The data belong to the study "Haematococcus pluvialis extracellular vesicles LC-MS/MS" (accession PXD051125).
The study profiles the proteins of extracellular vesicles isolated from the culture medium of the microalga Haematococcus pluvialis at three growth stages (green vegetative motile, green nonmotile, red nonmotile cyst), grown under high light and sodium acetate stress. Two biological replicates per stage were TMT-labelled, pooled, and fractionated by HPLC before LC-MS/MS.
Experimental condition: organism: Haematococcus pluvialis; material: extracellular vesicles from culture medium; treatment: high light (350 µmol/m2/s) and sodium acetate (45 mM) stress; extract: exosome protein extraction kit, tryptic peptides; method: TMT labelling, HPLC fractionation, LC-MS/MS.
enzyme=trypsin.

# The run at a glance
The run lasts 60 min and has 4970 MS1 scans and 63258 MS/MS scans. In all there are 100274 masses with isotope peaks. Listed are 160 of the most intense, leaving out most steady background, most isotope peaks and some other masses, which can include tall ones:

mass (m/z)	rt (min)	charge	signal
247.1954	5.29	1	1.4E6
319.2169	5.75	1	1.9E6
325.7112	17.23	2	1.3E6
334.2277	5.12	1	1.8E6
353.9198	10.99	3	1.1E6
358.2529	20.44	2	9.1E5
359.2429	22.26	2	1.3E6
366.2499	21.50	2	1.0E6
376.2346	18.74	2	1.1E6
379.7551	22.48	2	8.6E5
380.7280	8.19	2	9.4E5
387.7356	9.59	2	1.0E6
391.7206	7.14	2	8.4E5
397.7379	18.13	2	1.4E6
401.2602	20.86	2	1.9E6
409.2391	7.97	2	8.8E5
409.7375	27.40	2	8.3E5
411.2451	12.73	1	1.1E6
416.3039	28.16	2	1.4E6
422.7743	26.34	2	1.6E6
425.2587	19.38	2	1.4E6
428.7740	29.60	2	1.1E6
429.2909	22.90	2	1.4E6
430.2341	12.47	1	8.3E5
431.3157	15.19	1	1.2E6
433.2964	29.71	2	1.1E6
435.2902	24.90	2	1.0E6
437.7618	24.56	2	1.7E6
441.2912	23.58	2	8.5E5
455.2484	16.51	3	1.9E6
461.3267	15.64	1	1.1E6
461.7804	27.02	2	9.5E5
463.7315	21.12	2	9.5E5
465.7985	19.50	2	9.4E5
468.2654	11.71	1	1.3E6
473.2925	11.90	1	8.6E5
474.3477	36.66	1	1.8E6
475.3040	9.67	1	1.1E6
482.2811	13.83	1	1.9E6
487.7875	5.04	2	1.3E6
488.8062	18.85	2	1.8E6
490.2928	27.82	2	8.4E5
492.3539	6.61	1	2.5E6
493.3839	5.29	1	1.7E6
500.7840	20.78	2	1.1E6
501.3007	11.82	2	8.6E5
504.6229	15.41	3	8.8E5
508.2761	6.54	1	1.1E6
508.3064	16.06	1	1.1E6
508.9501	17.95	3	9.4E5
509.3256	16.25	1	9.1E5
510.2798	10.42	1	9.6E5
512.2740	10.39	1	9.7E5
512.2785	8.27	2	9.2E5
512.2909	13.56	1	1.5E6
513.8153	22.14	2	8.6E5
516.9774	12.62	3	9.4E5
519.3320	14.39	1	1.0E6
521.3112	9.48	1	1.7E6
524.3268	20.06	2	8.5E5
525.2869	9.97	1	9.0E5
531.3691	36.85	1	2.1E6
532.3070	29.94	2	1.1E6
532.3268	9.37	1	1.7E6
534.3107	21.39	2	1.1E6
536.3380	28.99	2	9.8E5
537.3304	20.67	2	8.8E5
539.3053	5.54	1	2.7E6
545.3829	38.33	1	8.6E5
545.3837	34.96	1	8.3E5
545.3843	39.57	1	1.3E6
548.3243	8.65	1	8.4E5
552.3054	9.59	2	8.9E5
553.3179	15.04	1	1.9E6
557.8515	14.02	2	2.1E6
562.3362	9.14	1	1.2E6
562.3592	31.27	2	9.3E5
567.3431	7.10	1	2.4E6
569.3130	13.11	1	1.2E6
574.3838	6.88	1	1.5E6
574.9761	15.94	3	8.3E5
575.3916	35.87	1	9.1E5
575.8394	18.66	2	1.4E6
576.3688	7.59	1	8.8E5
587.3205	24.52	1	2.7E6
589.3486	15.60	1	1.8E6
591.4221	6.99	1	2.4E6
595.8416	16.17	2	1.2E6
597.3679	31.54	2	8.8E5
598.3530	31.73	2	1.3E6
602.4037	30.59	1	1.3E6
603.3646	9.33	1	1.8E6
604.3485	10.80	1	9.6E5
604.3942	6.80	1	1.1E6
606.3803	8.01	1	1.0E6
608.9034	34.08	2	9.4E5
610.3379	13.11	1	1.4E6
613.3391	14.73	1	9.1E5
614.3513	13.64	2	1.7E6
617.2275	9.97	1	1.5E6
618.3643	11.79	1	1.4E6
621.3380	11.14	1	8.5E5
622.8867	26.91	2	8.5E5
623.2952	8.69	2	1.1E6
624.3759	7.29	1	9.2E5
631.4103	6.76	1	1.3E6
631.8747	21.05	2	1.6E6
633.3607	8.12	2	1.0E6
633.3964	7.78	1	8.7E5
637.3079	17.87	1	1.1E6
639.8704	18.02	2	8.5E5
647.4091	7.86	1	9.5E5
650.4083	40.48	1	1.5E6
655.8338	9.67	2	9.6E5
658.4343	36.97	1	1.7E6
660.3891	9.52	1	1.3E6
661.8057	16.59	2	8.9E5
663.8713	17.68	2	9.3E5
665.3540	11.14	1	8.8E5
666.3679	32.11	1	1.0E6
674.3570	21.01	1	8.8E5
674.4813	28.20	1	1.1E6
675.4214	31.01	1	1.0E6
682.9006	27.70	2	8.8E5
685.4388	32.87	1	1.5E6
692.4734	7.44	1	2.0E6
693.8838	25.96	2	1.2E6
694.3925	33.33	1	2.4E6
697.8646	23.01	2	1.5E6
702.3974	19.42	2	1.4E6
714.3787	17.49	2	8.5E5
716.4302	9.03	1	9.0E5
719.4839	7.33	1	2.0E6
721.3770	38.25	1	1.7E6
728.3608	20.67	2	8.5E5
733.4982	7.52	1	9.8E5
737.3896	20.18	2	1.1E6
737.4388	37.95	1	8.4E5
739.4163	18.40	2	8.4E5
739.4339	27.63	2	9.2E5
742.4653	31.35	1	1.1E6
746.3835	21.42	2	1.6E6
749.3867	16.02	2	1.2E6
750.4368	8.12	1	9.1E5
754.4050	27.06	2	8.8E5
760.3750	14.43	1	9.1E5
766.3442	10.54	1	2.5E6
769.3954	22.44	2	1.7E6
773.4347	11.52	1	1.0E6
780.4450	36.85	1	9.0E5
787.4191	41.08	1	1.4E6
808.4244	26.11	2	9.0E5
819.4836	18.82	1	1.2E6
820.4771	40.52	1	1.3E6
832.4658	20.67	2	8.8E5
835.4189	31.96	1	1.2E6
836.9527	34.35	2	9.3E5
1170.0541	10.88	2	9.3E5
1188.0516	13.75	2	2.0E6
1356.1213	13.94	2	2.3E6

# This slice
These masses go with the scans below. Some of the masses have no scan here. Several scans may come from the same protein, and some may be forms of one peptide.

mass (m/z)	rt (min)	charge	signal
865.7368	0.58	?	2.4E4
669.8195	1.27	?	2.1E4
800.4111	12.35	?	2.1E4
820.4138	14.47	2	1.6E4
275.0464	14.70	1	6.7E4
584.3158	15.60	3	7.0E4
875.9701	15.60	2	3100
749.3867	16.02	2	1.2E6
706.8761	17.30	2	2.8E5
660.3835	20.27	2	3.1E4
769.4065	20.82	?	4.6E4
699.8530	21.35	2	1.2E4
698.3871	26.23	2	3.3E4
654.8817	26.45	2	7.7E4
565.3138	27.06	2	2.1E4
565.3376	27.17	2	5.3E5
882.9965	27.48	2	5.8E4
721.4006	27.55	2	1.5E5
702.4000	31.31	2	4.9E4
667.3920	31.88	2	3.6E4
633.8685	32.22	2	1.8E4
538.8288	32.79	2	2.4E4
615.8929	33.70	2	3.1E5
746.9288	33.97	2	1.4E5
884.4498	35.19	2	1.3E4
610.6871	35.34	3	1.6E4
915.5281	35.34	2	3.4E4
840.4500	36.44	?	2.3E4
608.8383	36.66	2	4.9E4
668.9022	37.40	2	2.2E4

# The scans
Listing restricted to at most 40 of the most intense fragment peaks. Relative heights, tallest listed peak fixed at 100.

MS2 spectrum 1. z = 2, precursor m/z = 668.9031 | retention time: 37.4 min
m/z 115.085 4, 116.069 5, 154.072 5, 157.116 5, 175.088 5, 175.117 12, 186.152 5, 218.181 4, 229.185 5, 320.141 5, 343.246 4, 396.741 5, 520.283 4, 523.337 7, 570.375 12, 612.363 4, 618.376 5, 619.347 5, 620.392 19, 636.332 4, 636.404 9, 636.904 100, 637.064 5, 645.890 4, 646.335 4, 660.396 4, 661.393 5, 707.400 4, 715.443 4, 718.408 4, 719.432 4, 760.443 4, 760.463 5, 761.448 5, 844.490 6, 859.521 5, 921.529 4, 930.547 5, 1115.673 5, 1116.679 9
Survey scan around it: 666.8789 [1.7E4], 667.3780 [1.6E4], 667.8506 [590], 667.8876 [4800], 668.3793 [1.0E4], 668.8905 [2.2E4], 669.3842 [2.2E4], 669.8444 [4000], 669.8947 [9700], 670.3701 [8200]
Assignments: y(2) +FK[+229.1629] 523.337; y(3) +P 620.392; b(4) 570.375; y(6)-64 859.521; prec-64^2 636.904; prec-17^2 660.396
First choice: [+229.1629]-LAVGM[+15.9949]PFK[+229.1629] (90%)

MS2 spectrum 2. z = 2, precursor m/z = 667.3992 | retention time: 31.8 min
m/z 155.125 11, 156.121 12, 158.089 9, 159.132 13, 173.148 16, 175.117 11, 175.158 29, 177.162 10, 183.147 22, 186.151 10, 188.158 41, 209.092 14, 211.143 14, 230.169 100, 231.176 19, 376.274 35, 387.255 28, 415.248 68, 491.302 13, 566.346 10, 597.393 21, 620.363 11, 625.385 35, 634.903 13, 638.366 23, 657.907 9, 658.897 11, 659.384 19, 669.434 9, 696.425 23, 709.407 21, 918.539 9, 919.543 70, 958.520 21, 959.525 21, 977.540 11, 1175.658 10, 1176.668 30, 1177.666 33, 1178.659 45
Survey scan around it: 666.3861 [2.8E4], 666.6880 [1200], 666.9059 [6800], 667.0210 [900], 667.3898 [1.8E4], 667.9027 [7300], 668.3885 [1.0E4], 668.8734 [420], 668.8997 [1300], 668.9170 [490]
Assignments: y(1) +K[+229.1629] 376.274; y(2) +D 491.302; y(3) +F 638.366; y(4) +A 709.407; y(6) +PL 919.543; b(2) +[+229.1629]-GQ 415.248; b(4) +PL 625.385; b(5) +A 696.425; b(7) +FD 958.520; y(3)-18 620.363; a(2) 387.255; a(4) 597.393; intact tag 230.169; b(7) iso1 959.525
First choice: [+229.1629]-GQPLAFDK[+229.1629] (99%)

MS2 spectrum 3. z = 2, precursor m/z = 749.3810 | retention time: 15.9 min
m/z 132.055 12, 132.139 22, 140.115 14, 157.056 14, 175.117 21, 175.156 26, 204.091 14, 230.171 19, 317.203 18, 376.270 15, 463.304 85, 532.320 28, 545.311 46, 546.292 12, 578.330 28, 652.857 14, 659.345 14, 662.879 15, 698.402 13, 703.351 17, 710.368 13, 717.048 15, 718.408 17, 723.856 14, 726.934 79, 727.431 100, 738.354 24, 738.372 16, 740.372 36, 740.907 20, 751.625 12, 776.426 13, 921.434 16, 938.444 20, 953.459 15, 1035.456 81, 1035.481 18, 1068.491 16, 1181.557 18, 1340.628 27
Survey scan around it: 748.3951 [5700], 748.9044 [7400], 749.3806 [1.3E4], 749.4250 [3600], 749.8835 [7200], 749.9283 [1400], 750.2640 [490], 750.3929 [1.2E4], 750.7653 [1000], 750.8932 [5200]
Assignments: y(1) +K[+229.1629] 376.270; y(2) +S 463.304; y(3) +D 578.330; y(4) +C[+57.0215] 738.372; y(6) +NT 953.459; y(7) +D 1068.491; y(8) +I 1181.557; b(1) +[+229.1629]-S 317.203; b(3) +ID 545.311; b(4) +N 659.345; b(7) +TC[+57.0215]D 1035.456; prec-18^2 740.372; intact tag 230.171
First choice: [+229.1629]-SIDNTC[+57.0215]DSK[+229.1629] (99%)

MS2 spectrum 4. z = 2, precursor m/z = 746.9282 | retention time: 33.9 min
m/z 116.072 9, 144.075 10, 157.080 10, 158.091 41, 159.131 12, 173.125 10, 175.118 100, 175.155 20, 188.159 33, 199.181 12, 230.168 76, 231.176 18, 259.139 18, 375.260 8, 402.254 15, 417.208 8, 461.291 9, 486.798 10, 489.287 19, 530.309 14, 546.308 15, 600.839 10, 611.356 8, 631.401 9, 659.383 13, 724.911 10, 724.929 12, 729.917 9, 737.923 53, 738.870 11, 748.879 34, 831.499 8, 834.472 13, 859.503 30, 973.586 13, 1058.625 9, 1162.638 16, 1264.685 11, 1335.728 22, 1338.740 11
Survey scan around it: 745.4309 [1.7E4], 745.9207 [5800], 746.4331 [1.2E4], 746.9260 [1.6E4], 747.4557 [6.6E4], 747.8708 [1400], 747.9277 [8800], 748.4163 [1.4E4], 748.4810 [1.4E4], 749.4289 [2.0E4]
Assignments: y(1) +R 175.118; y(8) 834.472; y(12) 1162.638; b(2) +[+229.1629]-TA 402.254; b(3) +S 489.287; b(4) +G 546.308; b(5) +I 659.383; b(7) +SL 859.503; y(1)-17 158.091; y(2)-17 259.139; y(4)-17 417.208; a(3) 461.291; prec-18^2 737.923; intact tag 230.168
First choice: [+229.1629]-TASGISLISSATR (99%)

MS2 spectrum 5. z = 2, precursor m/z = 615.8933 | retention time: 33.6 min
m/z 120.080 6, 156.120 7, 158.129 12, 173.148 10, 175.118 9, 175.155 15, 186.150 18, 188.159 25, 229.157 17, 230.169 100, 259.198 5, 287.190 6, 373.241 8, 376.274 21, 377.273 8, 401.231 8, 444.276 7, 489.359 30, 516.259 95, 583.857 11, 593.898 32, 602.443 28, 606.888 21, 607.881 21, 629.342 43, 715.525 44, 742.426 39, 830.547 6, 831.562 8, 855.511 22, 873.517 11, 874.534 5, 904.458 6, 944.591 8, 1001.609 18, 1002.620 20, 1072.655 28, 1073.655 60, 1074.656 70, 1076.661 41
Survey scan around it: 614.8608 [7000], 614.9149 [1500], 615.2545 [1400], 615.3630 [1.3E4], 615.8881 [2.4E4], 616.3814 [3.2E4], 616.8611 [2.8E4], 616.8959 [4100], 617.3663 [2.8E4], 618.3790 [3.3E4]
Assignments: y(1) +K[+229.1629] 376.274; y(2) +L 489.359; y(3) +L 602.443; y(4) +I 715.525; y(5) +D 830.547; y(6) +N 944.591; b(1) +[+229.1629]-G 287.190; b(2) +N 401.231; b(3) +D 516.259; b(4) +I 629.342; b(5) +L 742.426; b(6) +L 855.511; a(1) 259.198; a(2) 373.241; prec-18^2 606.888; intact tag 230.169
First choice: [+229.1629]-GNDILLK[+229.1629] (99%)

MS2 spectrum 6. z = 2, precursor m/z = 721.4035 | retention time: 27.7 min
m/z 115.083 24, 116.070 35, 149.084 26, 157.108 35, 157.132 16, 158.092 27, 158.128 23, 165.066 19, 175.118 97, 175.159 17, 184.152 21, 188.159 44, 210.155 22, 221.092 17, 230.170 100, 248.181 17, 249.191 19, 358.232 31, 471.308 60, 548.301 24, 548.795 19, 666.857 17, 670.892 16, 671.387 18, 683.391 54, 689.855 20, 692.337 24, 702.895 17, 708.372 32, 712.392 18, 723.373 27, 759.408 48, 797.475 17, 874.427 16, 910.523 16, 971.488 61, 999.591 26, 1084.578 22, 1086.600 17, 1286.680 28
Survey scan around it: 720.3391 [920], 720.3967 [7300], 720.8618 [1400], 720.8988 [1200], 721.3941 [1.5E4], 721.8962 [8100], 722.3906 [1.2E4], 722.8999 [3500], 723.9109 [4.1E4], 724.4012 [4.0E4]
Assignments: y(1) +R 175.118; y(7) 759.408; y(8) +D 874.427; y(9) +P 971.488; y(10) +L 1084.578; b(1) +[+229.1629]-Q 358.232; b(2) +L 471.308; b(4) +PD 683.391; b(6) +LN 910.523; y(1)-18 157.108; y(1)-17 158.092; prec-18^2 712.392; intact tag 230.170
First choice: [+229.1629]-QLPDLNNATAR (99%)

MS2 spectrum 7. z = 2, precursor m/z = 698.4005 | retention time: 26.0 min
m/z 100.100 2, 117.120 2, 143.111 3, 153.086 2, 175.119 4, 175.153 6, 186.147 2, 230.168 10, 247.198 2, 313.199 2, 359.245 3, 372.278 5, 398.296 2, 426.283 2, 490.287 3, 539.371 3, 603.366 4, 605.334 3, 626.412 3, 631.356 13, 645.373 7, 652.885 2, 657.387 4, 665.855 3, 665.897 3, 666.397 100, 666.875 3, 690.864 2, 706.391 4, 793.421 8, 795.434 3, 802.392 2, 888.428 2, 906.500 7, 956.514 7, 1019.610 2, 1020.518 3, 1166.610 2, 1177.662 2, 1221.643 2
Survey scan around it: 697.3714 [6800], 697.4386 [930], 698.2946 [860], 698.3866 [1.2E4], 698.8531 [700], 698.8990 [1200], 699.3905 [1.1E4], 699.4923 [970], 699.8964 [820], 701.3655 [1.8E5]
Assignments: y(3) +NDK[+229.1629] 605.334; y(4) +T 706.391; y(5) +S 793.421; y(6) +L 906.500; b(2) +[+229.1629]-M[+15.9949]L 490.287; b(3) +L 603.366; b(7) 1020.518; y(1)-17 359.245; b(3)-64 539.371; b(7)-64 956.514; prec-64^2 666.397; intact tag 230.168
First choice: [+229.1629]-M[+15.9949]LLSTNDK[+229.1629] (90%)

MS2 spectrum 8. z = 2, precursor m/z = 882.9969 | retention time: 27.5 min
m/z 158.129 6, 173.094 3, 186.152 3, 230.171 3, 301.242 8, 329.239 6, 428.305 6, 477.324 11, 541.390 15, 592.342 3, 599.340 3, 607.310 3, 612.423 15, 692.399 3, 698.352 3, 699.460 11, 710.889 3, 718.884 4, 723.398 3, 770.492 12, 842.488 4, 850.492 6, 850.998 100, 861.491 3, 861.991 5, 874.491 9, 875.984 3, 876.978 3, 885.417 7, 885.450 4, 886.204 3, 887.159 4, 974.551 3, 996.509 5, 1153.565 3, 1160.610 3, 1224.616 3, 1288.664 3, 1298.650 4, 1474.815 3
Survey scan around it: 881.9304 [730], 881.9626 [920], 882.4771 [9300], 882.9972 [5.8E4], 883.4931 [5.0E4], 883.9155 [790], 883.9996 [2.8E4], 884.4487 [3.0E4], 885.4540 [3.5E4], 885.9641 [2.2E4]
Assignments: y(2) +TK[+229.1629] 477.324; y(3) +D 592.342; y(9) 1153.565; y(10) +A 1224.616; y(12)^2 +VI 718.884; b(1) +[+229.1629]-V 329.239; b(2) +V 428.305; b(3) +I 541.390; b(4) +A 612.423; b(5) +S 699.460; b(6) +A 770.492; b(8) +GM[+15.9949] 974.551; b(11) +QAD 1288.664; y(10)-64 1160.610; a(1) 301.242; prec-64^2 850.998; prec-17^2 874.491; intact tag 230.171
First choice: [+229.1629]-VVIASAGM[+15.9949]QADTK[+229.1629] (99%)

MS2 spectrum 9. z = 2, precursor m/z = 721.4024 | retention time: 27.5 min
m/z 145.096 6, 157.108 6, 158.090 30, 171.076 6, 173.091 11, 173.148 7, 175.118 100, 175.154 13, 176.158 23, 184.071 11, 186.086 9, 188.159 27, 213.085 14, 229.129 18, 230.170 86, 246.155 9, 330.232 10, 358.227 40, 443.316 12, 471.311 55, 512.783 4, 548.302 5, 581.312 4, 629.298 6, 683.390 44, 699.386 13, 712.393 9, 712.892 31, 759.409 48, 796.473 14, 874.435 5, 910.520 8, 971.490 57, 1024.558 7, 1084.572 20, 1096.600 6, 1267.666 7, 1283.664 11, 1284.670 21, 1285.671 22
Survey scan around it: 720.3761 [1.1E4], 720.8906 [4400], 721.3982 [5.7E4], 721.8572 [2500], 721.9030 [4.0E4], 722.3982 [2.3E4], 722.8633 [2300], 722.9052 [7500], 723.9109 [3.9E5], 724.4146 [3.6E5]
The same precursor as scan 6 and at about the same time. Recurring here: that scan's b(2), b(4), b(6), y(1), y(7), y(8), y(9) and y(10).
Assignments: y(1) +R 175.118; y(2) +A 246.155; y(7) 759.409; y(8) +D 874.435; y(9) +P 971.490; y(10) +L 1084.572; b(1) +[+229.1629]-Q 358.227; b(2) +L 471.311; b(4) +PD 683.390; b(5) +L 796.473; b(6) +N 910.520; b(7) +N 1024.558; y(1)-18 157.108; y(1)-17 158.090; y(2)-17 229.129; y(6)-17 629.298; a(1) 330.232; a(2) 443.316; prec-18^2 712.393; prec-17^2 712.892; internal AT-28 145.096; internal AT 173.091; internal NA 186.086; internal PD 213.085; intact tag 230.170
First choice: [+229.1629]-QLPDLNNATAR (99%)

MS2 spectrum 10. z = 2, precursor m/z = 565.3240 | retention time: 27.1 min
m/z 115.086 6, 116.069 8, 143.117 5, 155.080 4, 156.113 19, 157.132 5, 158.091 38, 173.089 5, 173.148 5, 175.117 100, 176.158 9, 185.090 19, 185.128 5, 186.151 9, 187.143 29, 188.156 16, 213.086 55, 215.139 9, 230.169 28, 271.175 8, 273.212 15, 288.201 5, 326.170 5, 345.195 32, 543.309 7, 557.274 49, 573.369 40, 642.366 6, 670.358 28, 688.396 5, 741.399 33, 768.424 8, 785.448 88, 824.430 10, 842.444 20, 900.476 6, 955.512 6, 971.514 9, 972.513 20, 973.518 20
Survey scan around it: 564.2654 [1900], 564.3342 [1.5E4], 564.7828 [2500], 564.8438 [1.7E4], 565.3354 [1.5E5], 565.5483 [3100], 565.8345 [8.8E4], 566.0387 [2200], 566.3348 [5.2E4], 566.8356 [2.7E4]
Assignments: y(1) +R 175.117; y(2) +L 288.201; y(5) +LAT 573.369; y(6) +D 688.396; y(7) +P 785.448; b(1) +[+229.1629]-D 345.195; b(3) +PD 557.274; b(4) +L 670.358; b(5) +A 741.399; b(6) +T 842.444; y(1)-17 158.091; y(2)-17 271.175; y(7)-17 768.424; b(6)-18 824.430; a(4) 642.366; internal LA-28 157.132; internal PD-28 185.090; internal LA 185.128; internal TL-28 187.143; internal PD 213.086; internal TL 215.139; internal PDL 326.170; intact tag 230.169
First choice: [+229.1629]-DPDLATLR (99%)

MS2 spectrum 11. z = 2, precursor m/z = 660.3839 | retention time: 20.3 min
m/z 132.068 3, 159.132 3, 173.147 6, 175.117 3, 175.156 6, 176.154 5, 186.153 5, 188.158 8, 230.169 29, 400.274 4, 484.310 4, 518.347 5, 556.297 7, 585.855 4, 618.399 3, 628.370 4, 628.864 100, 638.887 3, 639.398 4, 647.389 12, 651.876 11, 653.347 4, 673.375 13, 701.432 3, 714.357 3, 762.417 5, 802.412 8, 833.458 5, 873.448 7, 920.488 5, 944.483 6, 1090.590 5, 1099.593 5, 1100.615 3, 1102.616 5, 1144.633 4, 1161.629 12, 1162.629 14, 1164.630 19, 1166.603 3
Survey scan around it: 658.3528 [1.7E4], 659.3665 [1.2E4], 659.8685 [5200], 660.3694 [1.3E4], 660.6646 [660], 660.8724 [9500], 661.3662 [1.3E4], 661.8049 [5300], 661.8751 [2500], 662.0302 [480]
Assignments: y(3) +AAK[+229.1629] 518.347; y(4) +E 647.389; y(5) +D 762.417; y(6) +A 833.458; y(7) +S 920.488; b(2) +[+229.1629]-GL 400.274; b(5) +SAD 673.375; b(6) +E 802.412; b(7) +A 873.448; b(8) +A 944.483; intact tag 230.169
First choice: [+229.1629]-GLSADEAAK[+229.1629] (99%)

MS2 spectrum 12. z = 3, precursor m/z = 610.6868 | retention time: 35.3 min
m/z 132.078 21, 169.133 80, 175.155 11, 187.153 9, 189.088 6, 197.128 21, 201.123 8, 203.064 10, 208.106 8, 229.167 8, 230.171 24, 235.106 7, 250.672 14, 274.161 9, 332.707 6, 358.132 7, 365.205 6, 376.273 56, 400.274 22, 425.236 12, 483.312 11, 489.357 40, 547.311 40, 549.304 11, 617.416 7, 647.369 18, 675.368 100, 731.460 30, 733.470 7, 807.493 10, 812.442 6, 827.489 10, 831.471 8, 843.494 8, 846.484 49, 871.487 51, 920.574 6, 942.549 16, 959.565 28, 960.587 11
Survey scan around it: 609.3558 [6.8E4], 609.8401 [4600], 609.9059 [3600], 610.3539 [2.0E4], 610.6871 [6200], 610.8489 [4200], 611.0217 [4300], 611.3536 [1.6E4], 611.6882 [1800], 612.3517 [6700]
Assignments: y(1) +K[+229.1629] 376.273; y(2) +L 489.357; y(3) +Q 617.416; y(4) +N 731.460; y(5) +D 846.484; y(6) +L 959.565; b(2) +[+229.1629]-GL 400.274; b(3) +M[+15.9949] 547.311; b(4) +Q 675.368; b(6) +PV 871.487; y(6)-17 942.549; b(3)-64 483.312; b(6)-64 807.493; b(7)-64 920.574; a(4) 647.369; a(6) 843.494; internal PV-28 169.133; internal PV 197.128; internal DNQ 358.132; internal PVLD 425.236; intact tag 230.171
First choice: [+229.1629]-GLM[+15.9949]QPVLDNQLK[+229.1629] (99%)

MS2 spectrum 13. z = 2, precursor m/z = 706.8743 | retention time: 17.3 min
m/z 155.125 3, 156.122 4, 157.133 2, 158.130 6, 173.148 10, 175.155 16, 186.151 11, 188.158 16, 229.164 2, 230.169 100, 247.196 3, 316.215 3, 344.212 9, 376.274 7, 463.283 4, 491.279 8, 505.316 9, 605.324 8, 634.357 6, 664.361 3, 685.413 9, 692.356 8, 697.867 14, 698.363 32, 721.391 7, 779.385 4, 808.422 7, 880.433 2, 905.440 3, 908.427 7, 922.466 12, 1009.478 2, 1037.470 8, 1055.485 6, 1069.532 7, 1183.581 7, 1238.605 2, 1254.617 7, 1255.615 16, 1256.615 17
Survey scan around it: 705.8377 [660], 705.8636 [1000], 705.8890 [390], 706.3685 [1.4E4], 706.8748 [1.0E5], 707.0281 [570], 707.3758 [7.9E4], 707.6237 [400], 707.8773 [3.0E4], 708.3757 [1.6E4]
Assignments: y(1) +K[+229.1629] 376.274; y(2) +E 505.316; y(3) +E 634.357; y(4) +S 721.391; y(5) +S 808.422; y(6) +N 922.466; y(7) +F 1069.532; b(1) +[+229.1629]-N 344.212; b(2) +F 491.279; b(3) +N 605.324; b(4) +S 692.356; b(5) +S 779.385; b(6) +E 908.427; b(7) +E 1037.470; y(6)-17 905.440; a(1) 316.215; a(2) 463.283; a(4) 664.361; a(6) 880.433; a(7) 1009.478; prec-18^2 697.867; prec-17^2 698.363; intact tag 230.169
First choice: [+229.1629]-NFNSSEEK[+229.1629] (99%)

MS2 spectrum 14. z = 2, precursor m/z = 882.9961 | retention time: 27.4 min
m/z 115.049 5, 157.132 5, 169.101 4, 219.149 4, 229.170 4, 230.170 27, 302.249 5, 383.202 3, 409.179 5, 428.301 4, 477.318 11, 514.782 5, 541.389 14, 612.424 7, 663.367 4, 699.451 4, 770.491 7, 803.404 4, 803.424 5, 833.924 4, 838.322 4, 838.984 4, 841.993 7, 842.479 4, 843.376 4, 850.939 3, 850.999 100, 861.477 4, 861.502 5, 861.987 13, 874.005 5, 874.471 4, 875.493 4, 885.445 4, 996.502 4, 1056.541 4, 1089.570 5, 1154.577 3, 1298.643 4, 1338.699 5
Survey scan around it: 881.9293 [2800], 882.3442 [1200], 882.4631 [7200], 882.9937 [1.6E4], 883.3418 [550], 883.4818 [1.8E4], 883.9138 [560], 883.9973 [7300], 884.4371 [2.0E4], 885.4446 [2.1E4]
The same precursor as scan 8 and at about the same time. The peaks in common include scan 8's b(2), b(3), b(4), b(5), b(6) and y(2).
Assignments: y(2) +TK[+229.1629] 477.318; b(2) +[+229.1629]-VV 428.301; b(3) +I 541.389; b(4) +A 612.424; b(5) +S 699.451; b(6) +A 770.491; y(9)-64 1089.570; prec-17^2 874.471; intact tag 230.170
First choice: [+229.1629]-VVIASAGM[+15.9949]QADTK[+229.1629] (99%)

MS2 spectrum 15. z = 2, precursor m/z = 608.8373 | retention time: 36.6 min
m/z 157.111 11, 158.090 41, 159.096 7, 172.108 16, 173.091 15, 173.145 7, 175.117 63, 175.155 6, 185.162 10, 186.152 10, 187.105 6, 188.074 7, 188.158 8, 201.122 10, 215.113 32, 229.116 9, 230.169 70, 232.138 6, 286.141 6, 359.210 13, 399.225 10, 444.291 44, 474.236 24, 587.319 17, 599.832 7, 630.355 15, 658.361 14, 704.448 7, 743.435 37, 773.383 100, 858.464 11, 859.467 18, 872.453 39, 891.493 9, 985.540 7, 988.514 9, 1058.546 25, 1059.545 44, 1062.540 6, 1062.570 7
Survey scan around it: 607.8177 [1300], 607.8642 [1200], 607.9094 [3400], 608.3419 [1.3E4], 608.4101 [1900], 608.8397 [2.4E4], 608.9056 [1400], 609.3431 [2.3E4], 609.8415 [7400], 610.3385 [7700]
Assignments: y(1) +R 175.117; y(2) +G 232.138; y(4) +VL 444.291; y(6) +AD 630.355; y(7) +I 743.435; y(8) +D 858.464; b(1) +[+229.1629]-E 359.210; b(2) +D 474.236; b(3) +I 587.319; b(4) +A 658.361; b(5) +D 773.383; b(6) +V 872.453; b(7) +L 985.540; y(1)-17 158.090; y(2)-17 215.113; prec-18^2 599.832; internal DI-28 201.122; internal DI 229.116; internal ADV 286.141; intact tag 230.169
First choice: [+229.1629]-EDIADVLGR (99%)

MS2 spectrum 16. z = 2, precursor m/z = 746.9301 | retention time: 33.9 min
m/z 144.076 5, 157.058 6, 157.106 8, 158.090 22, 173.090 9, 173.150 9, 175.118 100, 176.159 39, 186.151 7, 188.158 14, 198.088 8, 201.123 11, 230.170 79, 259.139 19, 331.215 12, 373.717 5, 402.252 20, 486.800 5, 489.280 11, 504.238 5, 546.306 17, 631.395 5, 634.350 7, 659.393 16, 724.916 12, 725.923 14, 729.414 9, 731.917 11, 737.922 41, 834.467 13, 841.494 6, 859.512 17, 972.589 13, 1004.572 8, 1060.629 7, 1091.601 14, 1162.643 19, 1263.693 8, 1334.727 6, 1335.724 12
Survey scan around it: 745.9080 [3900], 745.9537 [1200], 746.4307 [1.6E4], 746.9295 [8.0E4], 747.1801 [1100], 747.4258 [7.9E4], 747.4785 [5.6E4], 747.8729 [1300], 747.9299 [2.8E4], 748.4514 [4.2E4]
The same precursor as scan 4 and at about the same time. Recurring here: scan 4's b(2), b(3), b(4), b(5), b(7), y(1), y(8) and y(12).
Assignments: y(1) +R 175.118; y(6) 634.350; y(8) +SL 834.467; y(10) +GI 1004.572; y(11) +S 1091.601; y(12) +A 1162.643; b(1) +[+229.1629]-T 331.215; b(2) +A 402.252; b(3) +S 489.280; b(4) +G 546.306; b(5) +I 659.393; b(7) +SL 859.512; b(8) +I 972.589; y(1)-18 157.106; y(1)-17 158.090; y(2)-17 259.139; y(5)-17 504.238; y(7)-18 729.414; b(7)-18 841.494; a(5) 631.395; prec-18^2 737.922; internal AT 173.090; internal IS 201.123; intact tag 230.170
First choice: [+229.1629]-TASGISLISSATR (99%)

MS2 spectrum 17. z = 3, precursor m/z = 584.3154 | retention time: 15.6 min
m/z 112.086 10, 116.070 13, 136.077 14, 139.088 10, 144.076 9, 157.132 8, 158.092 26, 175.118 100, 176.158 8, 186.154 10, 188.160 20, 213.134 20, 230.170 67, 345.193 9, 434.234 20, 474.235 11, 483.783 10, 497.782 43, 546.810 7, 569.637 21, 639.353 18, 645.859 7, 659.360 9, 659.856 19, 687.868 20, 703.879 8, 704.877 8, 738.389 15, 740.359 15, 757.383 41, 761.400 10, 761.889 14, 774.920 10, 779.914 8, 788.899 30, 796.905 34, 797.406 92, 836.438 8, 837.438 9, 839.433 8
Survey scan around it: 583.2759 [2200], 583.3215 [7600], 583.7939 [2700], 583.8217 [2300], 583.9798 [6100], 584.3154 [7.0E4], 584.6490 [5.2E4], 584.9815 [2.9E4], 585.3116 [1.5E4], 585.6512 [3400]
Assignments: y(1) +R 175.118; y(4) +GTT 434.234; y(7) +PPE 757.383; y(9)^2 +YK[+229.1629] 639.353; y(10)^2 +E 703.879; b(1) +[+229.1629]-D 345.193; b(2) +E 474.235; b(4)^2 +YK[+229.1629] 497.782; b(7)^2 +PPE 659.360; b(8)^2 +G 687.868; b(9)^2 +T 738.389; y(1)-17 158.092; y(7)-17 740.359; b(10)-18^2 779.914; immonium R-17 112.086; immonium Y 136.077; intact tag 230.170
First choice: [+229.1629]-DEYK[+229.1629]PPEGTTR (99%)

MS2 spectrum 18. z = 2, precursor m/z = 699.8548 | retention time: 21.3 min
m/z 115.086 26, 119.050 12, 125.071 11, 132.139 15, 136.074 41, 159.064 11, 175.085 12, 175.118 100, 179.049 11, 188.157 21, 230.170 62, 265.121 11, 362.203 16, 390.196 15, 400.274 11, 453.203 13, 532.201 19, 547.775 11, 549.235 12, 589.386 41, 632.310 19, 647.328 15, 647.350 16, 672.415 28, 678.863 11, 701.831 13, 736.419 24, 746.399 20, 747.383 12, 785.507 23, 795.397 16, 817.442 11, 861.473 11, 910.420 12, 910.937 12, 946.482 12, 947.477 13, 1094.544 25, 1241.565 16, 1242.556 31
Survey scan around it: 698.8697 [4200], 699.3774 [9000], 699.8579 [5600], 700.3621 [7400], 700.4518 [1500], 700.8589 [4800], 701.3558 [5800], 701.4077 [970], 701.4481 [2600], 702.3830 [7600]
Assignments: y(1) +R 175.118; y(3) +YD 453.203; y(8) 910.420; b(1) +[+229.1629]-C[+57.0215] 390.196; b(4) +VTG 647.328; b(5) +V 746.399; b(6) +A 817.442; b(7) +E 946.482; a(1) 362.203; immonium Y 136.074; intact tag 230.170; b(7) iso1 947.477
First choice: [+229.1629]-C[+57.0215]VTGVAEYDR (90%)

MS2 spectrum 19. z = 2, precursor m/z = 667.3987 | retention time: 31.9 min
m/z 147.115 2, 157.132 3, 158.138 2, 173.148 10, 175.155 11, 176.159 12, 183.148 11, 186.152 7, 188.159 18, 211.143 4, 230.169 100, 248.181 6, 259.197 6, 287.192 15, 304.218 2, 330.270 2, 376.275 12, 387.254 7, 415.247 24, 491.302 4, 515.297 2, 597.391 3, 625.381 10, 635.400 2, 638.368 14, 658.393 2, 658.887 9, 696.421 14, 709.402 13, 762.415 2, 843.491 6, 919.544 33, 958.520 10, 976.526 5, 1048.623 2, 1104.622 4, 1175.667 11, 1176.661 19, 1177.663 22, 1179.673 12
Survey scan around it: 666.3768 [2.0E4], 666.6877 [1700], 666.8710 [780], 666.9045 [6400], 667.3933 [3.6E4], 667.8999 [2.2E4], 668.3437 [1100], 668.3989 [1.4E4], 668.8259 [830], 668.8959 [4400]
The same precursor as scan 2 and at about the same time. Recurring here: that scan's b(4), b(5), b(7), y(1), y(2), y(3), y(4) and y(6).
Assignments: y(1) +K[+229.1629] 376.275; y(2) +D 491.302; y(3) +F 638.368; y(4) +A 709.402; y(6) +PL 919.544; b(1) +[+229.1629]-G 287.192; b(2) +Q 415.247; b(4) +PL 625.381; b(5) +A 696.421; b(6) +F 843.491; b(7) +D 958.520; y(7)-18^2 515.297; a(1) 259.197; a(2) 387.254; a(4) 597.391; prec-18^2 658.393; prec-17^2 658.887; intact tag 230.169
First choice: [+229.1629]-GQPLAFDK[+229.1629] (99%)

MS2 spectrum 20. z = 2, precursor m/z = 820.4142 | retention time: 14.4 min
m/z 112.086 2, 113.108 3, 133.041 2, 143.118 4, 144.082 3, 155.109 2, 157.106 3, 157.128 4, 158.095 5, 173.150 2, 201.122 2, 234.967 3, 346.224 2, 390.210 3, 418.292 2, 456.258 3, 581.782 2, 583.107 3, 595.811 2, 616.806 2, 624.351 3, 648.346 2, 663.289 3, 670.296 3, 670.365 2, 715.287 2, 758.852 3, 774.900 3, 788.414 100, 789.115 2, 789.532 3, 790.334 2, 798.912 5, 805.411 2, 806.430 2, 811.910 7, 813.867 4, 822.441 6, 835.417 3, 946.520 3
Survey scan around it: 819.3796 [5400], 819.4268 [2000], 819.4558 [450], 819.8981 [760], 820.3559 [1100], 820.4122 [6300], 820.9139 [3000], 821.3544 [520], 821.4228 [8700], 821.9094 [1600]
Assignments: y(4) 390.210; y(9) 805.411; b(7) 835.417; y(1)-17 158.095; a(2) 346.224; prec-64^2 788.414; prec-17^2 811.910; immonium R-17 112.086
First choice: [+229.1629]-GSM[+15.9949]SGAVGTVSAASGR (50%)

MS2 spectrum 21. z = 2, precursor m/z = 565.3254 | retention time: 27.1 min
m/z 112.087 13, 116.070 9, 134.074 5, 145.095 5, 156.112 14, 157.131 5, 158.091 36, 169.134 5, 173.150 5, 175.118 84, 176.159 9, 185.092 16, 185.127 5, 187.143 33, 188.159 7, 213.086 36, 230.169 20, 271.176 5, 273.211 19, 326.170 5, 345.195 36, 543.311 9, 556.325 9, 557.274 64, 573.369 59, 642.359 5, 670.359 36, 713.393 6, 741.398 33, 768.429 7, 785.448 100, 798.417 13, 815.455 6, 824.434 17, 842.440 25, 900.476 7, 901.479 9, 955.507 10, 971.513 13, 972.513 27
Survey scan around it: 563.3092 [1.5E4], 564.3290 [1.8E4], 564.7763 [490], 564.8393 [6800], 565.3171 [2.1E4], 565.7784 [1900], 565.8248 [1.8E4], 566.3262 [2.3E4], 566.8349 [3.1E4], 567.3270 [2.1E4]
Same precursor as scan 10 and at about the same time. Recurring here: scan 10's b(1), b(3), b(4), b(5), b(6), y(1), y(5) and y(7).
Assignments: y(1) +R 175.118; y(5) 573.369; y(7) +PD 785.448; b(1) +[+229.1629]-D 345.195; b(3) +PD 557.274; b(4) +L 670.359; b(5) +A 741.398; b(6) +T 842.440; y(1)-17 158.091; y(2)-17 271.176; y(7)-17 768.429; b(6)-18 824.434; a(4) 642.359; internal LA-28 157.131; internal PD-28 185.092; internal LA 185.127; internal PD 213.086; internal PDL 326.170; immonium R-17 112.087; intact tag 230.169
First choice: [+229.1629]-DPDLATLR (99%)

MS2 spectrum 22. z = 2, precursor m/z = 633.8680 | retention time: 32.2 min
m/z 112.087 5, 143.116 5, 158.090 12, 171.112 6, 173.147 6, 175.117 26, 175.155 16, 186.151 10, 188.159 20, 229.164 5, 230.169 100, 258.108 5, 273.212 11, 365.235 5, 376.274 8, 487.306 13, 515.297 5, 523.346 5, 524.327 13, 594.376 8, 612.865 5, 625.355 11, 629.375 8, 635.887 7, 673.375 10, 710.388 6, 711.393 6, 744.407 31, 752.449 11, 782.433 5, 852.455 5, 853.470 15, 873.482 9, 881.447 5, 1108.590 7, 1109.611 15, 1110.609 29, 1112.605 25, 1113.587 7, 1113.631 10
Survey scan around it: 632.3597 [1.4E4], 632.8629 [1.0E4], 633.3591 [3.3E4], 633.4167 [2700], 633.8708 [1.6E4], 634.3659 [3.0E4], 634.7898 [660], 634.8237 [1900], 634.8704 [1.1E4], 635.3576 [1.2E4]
Assignments: y(1) +K[+229.1629] 376.274; y(2) +F 523.346; y(3) +A 594.376; y(5) +SA 752.449; b(3) +[+229.1629]-DGI 515.297; b(5) +SA 673.375; b(6) +A 744.407; b(7)-18 873.482; a(3) 487.306; prec-17^2 625.355; intact tag 230.169
First choice: [+229.1629]-DGISAAFK[+229.1629] (90%)

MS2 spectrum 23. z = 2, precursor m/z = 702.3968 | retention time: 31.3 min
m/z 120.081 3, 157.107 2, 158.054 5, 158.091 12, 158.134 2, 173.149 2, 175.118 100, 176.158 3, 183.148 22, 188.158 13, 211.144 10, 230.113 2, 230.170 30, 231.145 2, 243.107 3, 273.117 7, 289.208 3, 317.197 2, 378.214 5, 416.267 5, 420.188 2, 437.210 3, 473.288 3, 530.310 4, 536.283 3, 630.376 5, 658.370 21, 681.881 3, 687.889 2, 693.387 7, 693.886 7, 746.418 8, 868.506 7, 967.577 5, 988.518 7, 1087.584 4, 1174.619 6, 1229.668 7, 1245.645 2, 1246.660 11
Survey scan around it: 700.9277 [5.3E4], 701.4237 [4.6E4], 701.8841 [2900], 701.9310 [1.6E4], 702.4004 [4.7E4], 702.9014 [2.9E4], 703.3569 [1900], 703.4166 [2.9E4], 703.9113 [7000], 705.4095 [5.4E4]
Assignments: y(1) +R 175.118; y(3) +FD 437.210; y(4) +V 536.283; y(6) +PI 746.418; y(9) +GGQ 988.518; y(10) +V 1087.584; b(1) +[+229.1629]-S 317.197; b(2) +V 416.267; b(3) +G 473.288; b(4) +G 530.310; b(5) +Q 658.370; b(7) +PI 868.506; b(8) +V 967.577; b(10) +FD 1229.668; y(1)-18 157.107; y(1)-17 158.091; y(2)-17 273.117; y(3)-17 420.188; a(1) 289.208; a(5) 630.376; prec-18^2 693.387; prec-17^2 693.886; internal PI-28 183.148; internal PI 211.144; internal GGQ 243.107; immonium F 120.081; intact tag 230.170
First choice: [+229.1629]-SVGGQPIVFDR (99%)

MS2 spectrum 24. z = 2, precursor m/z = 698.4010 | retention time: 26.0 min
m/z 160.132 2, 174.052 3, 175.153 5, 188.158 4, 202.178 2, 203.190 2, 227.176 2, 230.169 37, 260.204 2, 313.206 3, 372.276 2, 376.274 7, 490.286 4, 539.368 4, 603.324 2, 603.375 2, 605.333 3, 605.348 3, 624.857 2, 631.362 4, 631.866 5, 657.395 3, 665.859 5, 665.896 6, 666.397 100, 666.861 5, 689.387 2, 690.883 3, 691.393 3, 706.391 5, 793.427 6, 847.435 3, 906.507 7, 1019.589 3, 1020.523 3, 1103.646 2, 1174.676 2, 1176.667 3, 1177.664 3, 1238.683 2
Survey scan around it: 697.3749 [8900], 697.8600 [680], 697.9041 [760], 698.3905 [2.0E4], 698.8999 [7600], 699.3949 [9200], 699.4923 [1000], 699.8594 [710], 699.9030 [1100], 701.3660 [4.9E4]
The same precursor as scan 7 and at about the same time. Shared peaks include that scan's b(2), b(3), b(7), y(3), y(4), y(5) and y(6).
Assignments: y(1) +K[+229.1629] 376.274; y(3) +ND 605.348; y(4) +T 706.391; y(5) +S 793.427; y(6) +L 906.507; y(7) +L 1019.589; b(2) +[+229.1629]-M[+15.9949]L 490.286; b(3) +L 603.375; b(7) 1020.523; prec-64^2 666.397; prec-18^2 689.387; intact tag 230.169
First choice: [+229.1629]-M[+15.9949]LLSTNDK[+229.1629] (99%)

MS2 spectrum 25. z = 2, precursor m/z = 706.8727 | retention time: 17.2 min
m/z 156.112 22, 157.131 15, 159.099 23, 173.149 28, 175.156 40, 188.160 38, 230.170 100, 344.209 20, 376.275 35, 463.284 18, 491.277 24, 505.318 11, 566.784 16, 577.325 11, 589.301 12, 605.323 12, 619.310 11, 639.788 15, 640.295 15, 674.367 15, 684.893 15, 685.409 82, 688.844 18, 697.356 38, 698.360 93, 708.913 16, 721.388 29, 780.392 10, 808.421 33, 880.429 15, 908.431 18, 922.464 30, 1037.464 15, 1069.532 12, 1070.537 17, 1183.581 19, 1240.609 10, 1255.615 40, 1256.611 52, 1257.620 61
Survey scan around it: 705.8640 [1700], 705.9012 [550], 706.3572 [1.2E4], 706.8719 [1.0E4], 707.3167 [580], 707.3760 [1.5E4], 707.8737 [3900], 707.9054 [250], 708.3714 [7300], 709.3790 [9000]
Same precursor as scan 13 and at about the same time. The peaks in common include that scan's b(6), b(7), y(1), y(2), y(4), y(5), y(6) and y(7).
Assignments: y(1) +K[+229.1629] 376.275; y(2) +E 505.318; y(4) +SE 721.388; y(5) +S 808.421; y(6) +N 922.464; y(7) +F 1069.532; b(1) +[+229.1629]-N 344.209; b(2) +F 491.277; b(3) +N 605.323; b(6) +SSE 908.431; b(7) +E 1037.464; a(2) 463.284; a(3) 577.325; a(6) 880.429; prec-17^2 698.360; intact tag 230.170
First choice: [+229.1629]-NFNSSEEK[+229.1629] (99%)

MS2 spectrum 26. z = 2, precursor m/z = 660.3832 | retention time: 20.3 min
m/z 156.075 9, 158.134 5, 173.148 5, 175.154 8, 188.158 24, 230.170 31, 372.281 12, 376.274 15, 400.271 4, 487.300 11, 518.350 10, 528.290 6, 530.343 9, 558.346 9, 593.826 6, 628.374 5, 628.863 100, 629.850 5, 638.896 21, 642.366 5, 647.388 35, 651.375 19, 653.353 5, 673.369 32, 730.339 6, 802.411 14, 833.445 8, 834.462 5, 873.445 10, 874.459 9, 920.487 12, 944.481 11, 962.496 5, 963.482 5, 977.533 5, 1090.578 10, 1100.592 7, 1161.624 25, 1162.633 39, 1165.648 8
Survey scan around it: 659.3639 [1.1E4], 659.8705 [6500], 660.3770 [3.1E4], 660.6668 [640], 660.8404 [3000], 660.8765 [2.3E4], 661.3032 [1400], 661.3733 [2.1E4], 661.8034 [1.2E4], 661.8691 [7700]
Same precursor as scan 11 and at about the same time. Recurring here: that scan's b(5), b(6), b(7), b(8), y(3), y(4), y(6) and y(7).
Assignments: y(1) +K[+229.1629] 376.274; y(3) +AA 518.350; y(4) +E 647.388; y(6) +AD 833.445; y(7) +S 920.487; b(2) +[+229.1629]-GL 400.271; b(3) +S 487.300; b(4) +A 558.346; b(5) +D 673.369; b(6) +E 802.411; b(7) +A 873.445; b(8) +A 944.481; a(2) 372.281; a(4) 530.343; prec-18^2 651.375; intact tag 230.170
First choice: [+229.1629]-GLSADEAAK[+229.1629] (99%)

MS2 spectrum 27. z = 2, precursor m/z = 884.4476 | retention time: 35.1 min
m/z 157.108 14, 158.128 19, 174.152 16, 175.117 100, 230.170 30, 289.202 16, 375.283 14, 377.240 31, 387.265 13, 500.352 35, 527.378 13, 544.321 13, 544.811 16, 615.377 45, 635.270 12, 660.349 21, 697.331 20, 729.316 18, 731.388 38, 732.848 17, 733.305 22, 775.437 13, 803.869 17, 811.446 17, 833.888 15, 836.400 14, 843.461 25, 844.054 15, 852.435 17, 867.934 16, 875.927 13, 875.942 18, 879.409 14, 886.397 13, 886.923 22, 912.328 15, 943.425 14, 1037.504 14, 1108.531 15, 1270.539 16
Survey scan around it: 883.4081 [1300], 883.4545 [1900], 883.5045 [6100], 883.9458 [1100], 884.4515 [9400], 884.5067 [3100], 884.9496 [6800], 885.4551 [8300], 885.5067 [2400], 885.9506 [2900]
Assignments: y(1) +R 175.117; y(3) +VI 387.265; y(4) +I 500.352; y(5) +D 615.377; y(8) +C[+47.9847]RD 1037.504; y(9) +A 1108.531; b(1) +[+229.1629]-F 377.240; b(4) +GPE 660.349; b(5) +A 731.388; y(1)-18 157.108; prec-17^2 875.927; intact tag 230.170
First choice: [+229.1629]-FGPEAC[+47.9847]RDDIVIR (85%)

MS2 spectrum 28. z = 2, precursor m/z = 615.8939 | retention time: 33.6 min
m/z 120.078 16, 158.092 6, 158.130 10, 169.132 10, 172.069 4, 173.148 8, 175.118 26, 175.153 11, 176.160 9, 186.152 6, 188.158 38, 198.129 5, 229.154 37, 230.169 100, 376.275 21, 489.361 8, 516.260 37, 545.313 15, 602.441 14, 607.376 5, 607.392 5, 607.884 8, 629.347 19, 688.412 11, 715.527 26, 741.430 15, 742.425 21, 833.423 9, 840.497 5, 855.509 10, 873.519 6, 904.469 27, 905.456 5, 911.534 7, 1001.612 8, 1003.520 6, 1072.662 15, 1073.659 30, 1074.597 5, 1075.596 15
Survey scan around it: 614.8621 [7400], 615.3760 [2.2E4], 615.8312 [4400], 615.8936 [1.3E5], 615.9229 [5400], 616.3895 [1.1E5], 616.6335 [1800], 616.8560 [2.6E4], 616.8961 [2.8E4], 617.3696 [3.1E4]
The same precursor as scan 5 and at about the same time. Shared peaks include that scan's b(3), b(4), b(5), b(6), y(1), y(2), y(3) and y(4).
Assignments: y(1) +K[+229.1629] 376.275; y(2) +L 489.361; y(3) +L 602.441; y(4) +I 715.527; b(3) +[+229.1629]-GND 516.260; b(4) +I 629.347; b(5) +L 742.425; b(6) +L 855.509; prec-17^2 607.376; intact tag 230.169
First choice: [+229.1629]-GNDILLK[+229.1629] (85%)
Probably co-isolated: [+229.1629]-VSEPVVAFR [z=2] - y(1) 175.118; b(3) 545.313; y(6) 688.412; b(5) 741.430; b(6) 840.497; b(7) 911.534

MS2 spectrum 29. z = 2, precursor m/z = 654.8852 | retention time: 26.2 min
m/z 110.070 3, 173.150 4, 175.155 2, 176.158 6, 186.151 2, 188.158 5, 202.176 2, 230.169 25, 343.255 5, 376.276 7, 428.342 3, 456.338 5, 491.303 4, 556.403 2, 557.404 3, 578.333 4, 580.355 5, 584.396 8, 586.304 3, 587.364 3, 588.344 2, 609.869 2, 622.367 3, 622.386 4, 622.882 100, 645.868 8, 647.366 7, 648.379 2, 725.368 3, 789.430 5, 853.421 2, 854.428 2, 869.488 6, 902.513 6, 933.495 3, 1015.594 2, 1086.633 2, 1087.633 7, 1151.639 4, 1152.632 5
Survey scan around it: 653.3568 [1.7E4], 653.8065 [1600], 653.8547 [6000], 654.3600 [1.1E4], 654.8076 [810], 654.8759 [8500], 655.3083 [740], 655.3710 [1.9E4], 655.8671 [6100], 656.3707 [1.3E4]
Assignments: y(1) +K[+229.1629] 376.276; y(2) +D 491.303; y(3) +S 578.333; y(4) +M[+15.9949] 725.368; y(5) +Q 853.421; b(1) +[+229.1629]-L 343.255; b(2) +L 456.338; b(3) +Q 584.396; b(6) +M[+15.9949]SD 933.495; y(5)-64 789.430; y(6)-64 902.513; b(6)-64 869.488; a(2) 428.342; a(3) 556.403; prec-64^2 622.882; prec-18^2 645.868; intact tag 230.169; y(5) iso1 854.428
First choice: [+229.1629]-LLQM[+15.9949]SDK[+229.1629] (99%)

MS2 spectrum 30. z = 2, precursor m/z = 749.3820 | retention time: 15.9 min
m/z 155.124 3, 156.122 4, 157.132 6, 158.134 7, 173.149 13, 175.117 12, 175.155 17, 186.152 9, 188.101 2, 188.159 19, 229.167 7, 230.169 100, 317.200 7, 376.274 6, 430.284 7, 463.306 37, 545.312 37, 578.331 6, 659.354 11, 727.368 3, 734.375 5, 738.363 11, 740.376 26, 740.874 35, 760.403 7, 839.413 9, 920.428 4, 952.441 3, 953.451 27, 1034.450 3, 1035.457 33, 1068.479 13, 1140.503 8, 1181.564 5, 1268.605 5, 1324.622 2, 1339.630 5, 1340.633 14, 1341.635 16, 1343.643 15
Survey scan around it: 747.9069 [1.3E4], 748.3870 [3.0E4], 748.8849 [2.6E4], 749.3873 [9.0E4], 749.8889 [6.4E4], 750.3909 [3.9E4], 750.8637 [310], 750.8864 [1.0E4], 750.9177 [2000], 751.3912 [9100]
The same precursor as scan 3 and at about the same time. Shared peaks include scan 3's b(7), y(1), y(2), y(3), y(4), y(6), y(7) and y(8).
Assignments: y(1) +K[+229.1629] 376.274; y(2) +S 463.306; y(3) +D 578.331; y(4) +C[+57.0215] 738.363; y(5) +T 839.413; y(6) +N 953.451; y(7) +D 1068.479; y(8) +I 1181.564; b(1) +[+229.1629]-S 317.200; b(2) +I 430.284; b(3) +D 545.312; b(4) +N 659.354; b(5) +T 760.403; b(6) +C[+57.0215] 920.428; b(7) +D 1035.457; prec-18^2 740.376; prec-17^2 740.874; intact tag 230.169
First choice: [+229.1629]-SIDNTC[+57.0215]DSK[+229.1629] (99%)

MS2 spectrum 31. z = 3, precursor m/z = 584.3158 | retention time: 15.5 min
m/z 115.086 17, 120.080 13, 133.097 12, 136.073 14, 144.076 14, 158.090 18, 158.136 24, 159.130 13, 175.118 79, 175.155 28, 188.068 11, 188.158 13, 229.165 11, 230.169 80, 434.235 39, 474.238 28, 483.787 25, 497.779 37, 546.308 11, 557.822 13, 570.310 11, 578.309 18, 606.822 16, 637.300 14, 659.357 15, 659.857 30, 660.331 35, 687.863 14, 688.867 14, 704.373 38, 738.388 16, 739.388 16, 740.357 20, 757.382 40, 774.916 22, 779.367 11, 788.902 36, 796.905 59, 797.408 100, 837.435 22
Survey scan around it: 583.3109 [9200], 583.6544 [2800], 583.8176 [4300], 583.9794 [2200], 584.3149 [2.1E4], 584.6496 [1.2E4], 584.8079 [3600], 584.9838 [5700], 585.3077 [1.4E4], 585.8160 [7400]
Same precursor as scan 17 and at about the same time. Shared peaks include scan 17's b(2), b(4)^2, b(7)^2, b(8)^2, b(9)^2, y(1), y(4) and y(7).
Assignments: y(1) +R 175.118; y(4) +GTT 434.235; y(6) +PE 660.331; y(7) +P 757.382; y(8)^2 +K[+229.1629] 557.822; b(2) +[+229.1629]-DE 474.238; b(3) +Y 637.300; b(4)^2 +K[+229.1629] 497.779; b(5)^2 +P 546.308; b(7)^2 +PE 659.357; b(8)^2 +G 687.863; b(9)^2 +T 738.388; y(1)-17 158.090; y(7)-17 740.357; prec-18^3 578.309; immonium Y 136.073; intact tag 230.169
First choice: [+229.1629]-DEYK[+229.1629]PPEGTTR (99%)

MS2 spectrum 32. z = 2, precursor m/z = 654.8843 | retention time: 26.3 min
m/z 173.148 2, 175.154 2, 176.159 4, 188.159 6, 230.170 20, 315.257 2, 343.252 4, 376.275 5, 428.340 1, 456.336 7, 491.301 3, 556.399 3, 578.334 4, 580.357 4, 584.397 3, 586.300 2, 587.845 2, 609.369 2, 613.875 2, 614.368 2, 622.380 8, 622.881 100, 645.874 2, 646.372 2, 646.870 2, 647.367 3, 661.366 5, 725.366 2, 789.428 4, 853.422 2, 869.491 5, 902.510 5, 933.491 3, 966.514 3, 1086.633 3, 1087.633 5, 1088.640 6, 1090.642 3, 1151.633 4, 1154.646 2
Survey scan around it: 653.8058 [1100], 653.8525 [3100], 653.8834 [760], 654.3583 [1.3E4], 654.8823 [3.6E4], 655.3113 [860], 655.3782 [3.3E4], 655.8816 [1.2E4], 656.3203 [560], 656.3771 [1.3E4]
The same precursor as scan 29 and at about the same time. The peaks in common include that scan's b(2), b(3), b(6), y(1), y(2), y(3), y(4) and y(5).
Assignments: y(1) +K[+229.1629] 376.275; y(2) +D 491.301; y(3) +S 578.334; y(4) +M[+15.9949] 725.366; y(5) +Q 853.422; y(6) +L 966.514; b(1) +[+229.1629]-L 343.252; b(2) +L 456.336; b(3) +Q 584.397; b(6) +M[+15.9949]SD 933.491; y(4)-64 661.366; y(5)-64 789.428; y(6)-64 902.510; b(6)-64 869.491; a(1) 315.257; a(2) 428.340; a(3) 556.399; prec-64^2 622.881; prec-18^2 645.874; prec-17^2 646.372; intact tag 230.170; prec-17^2 iso1 646.870; prec-17^2 iso2 647.367
First choice: [+229.1629]-LLQM[+15.9949]SDK[+229.1629] (99%)

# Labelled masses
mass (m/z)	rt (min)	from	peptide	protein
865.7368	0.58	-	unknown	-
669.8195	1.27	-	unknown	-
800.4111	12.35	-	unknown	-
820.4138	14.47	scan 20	[+229.1629]-GSM[+15.9949]SGAVGTVSAASGR (only a guess)	SSD domain-containing protein (A0A699YLX5), if the peptide is right
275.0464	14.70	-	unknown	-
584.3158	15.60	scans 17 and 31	[+229.1629]-DEYK[+229.1629]PPEGTTR	DNA2/NAM7 helicase helicase domain-containing protein (A0A699ZJ50)
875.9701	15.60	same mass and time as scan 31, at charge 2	[+229.1629]-DEYK[+229.1629]PPEGTTR	DNA2/NAM7 helicase helicase domain-containing protein (A0A699ZJ50)
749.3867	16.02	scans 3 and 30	[+229.1629]-SIDNTC[+57.0215]DSK[+229.1629]	SSD domain-containing protein (A0A699YLX5)
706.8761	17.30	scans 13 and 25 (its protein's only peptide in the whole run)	[+229.1629]-NFNSSEEK[+229.1629]	PsbP domain-containing protein (A0A6A0AB45) (rests on one peptide)
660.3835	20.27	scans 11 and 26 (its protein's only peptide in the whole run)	[+229.1629]-GLSADEAAK[+229.1629]	Putative plasma membrane-type proton ATPase (A0A699Z0E2) (rests on one peptide)
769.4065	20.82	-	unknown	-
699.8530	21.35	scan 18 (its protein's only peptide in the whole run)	[+229.1629]-C[+57.0215]VTGVAEYDR	CID domain-containing protein (A0A699ZK41) (rests on one peptide)
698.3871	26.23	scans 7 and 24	[+229.1629]-M[+15.9949]LLSTNDK[+229.1629]	Serine/threonine-protein phosphatase 2A 55 kDa regulatory subunit B (A0A6A0A957)
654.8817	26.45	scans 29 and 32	[+229.1629]-LLQM[+15.9949]SDK[+229.1629]	Proteasome subunit beta (A0A6A0A409)
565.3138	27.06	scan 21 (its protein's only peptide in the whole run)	[+229.1629]-DPDLATLR	Uncharacterized protein (A0A6A0A4N2) (rests on one peptide)
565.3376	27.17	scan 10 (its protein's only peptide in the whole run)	[+229.1629]-DPDLATLR	Uncharacterized protein (A0A6A0A4N2) (rests on one peptide)
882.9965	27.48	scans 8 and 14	[+229.1629]-VVIASAGM[+15.9949]QADTK[+229.1629]	Proteasome subunit beta (A0A6A0A409)
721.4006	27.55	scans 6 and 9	[+229.1629]-QLPDLNNATAR	4-hydroxy-3-methylbut-2-en-1-yl diphosphate synthase (ferredoxin), chloroplastic (A0A6A0A667)
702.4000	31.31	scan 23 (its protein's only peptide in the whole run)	[+229.1629]-SVGGQPIVFDR	Glutamate-1-semialdehyde aminotransferase (A0A6A0AIN6) (rests on one peptide)
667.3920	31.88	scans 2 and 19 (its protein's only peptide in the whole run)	[+229.1629]-GQPLAFDK[+229.1629]	Arginine biosynthesis bifunctional protein ArgJ beta chain (A0A699YD62) (rests on one peptide)
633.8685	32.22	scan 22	[+229.1629]-DGISAAFK[+229.1629]	Phytoene synthase (A0A699YDK3)
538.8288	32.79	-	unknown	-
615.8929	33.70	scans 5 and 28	[+229.1629]-GNDILLK[+229.1629]	SSD domain-containing protein (A0A699YLX5)
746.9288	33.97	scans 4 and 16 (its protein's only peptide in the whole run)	[+229.1629]-TASGISLISSATR	Uncharacterized protein (A0A699ZHS1) (rests on one peptide)
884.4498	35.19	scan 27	[+229.1629]-FGPEAC[+47.9847]RDDIVIR	4-hydroxy-3-methylbut-2-en-1-yl diphosphate synthase (ferredoxin), chloroplastic (A0A6A0A667)
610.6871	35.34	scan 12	[+229.1629]-GLM[+15.9949]QPVLDNQLK[+229.1629]	Proteasome subunit beta (A0A6A0A409)
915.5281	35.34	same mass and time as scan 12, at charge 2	[+229.1629]-GLM[+15.9949]QPVLDNQLK[+229.1629]	Proteasome subunit beta (A0A6A0A409)
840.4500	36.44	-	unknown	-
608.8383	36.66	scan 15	[+229.1629]-EDIADVLGR	DNA2/NAM7 helicase helicase domain-containing protein (A0A699ZJ50)
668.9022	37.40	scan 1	[+229.1629]-LAVGM[+15.9949]PFK[+229.1629]	4-hydroxy-3-methylbut-2-en-1-yl diphosphate synthase (ferredoxin), chloroplastic (A0A6A0A667)

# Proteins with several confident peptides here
- Scans 1, 6, 9 and 27: 3 peptides of 4-hydroxy-3-methylbut-2-en-1-yl diphosphate synthase (ferredoxin), chloroplastic (HaLaN_26442, A0A6A0A667, Haematococcus lacustris). These scans cover residues 446-453, 465-475 and 590-602 of its 754 residues.
- Scans 3, 5, 28 and 30: 2 peptides of SSD domain-containing protein (HaLaN_03903, A0A699YLX5, Haematococcus lacustris). These scans cover residues 230-238 and 757-763 of its 964 residues. Scan 20 may belong here too.
- Scans 8, 12, 14, 29 and 32: 3 peptides of Proteasome subunit beta (HaLaN_22779, A0A6A0A409, Haematococcus lacustris). These scans cover residues 42-61 and 142-153 of its 347 residues.
- Scans 15, 17 and 31: 2 peptides of DNA2/NAM7 helicase helicase domain-containing protein (HaLaN_20300, A0A699ZJ50, Haematococcus lacustris). These scans cover residues 78-86 and 221-231 of its 412 residues.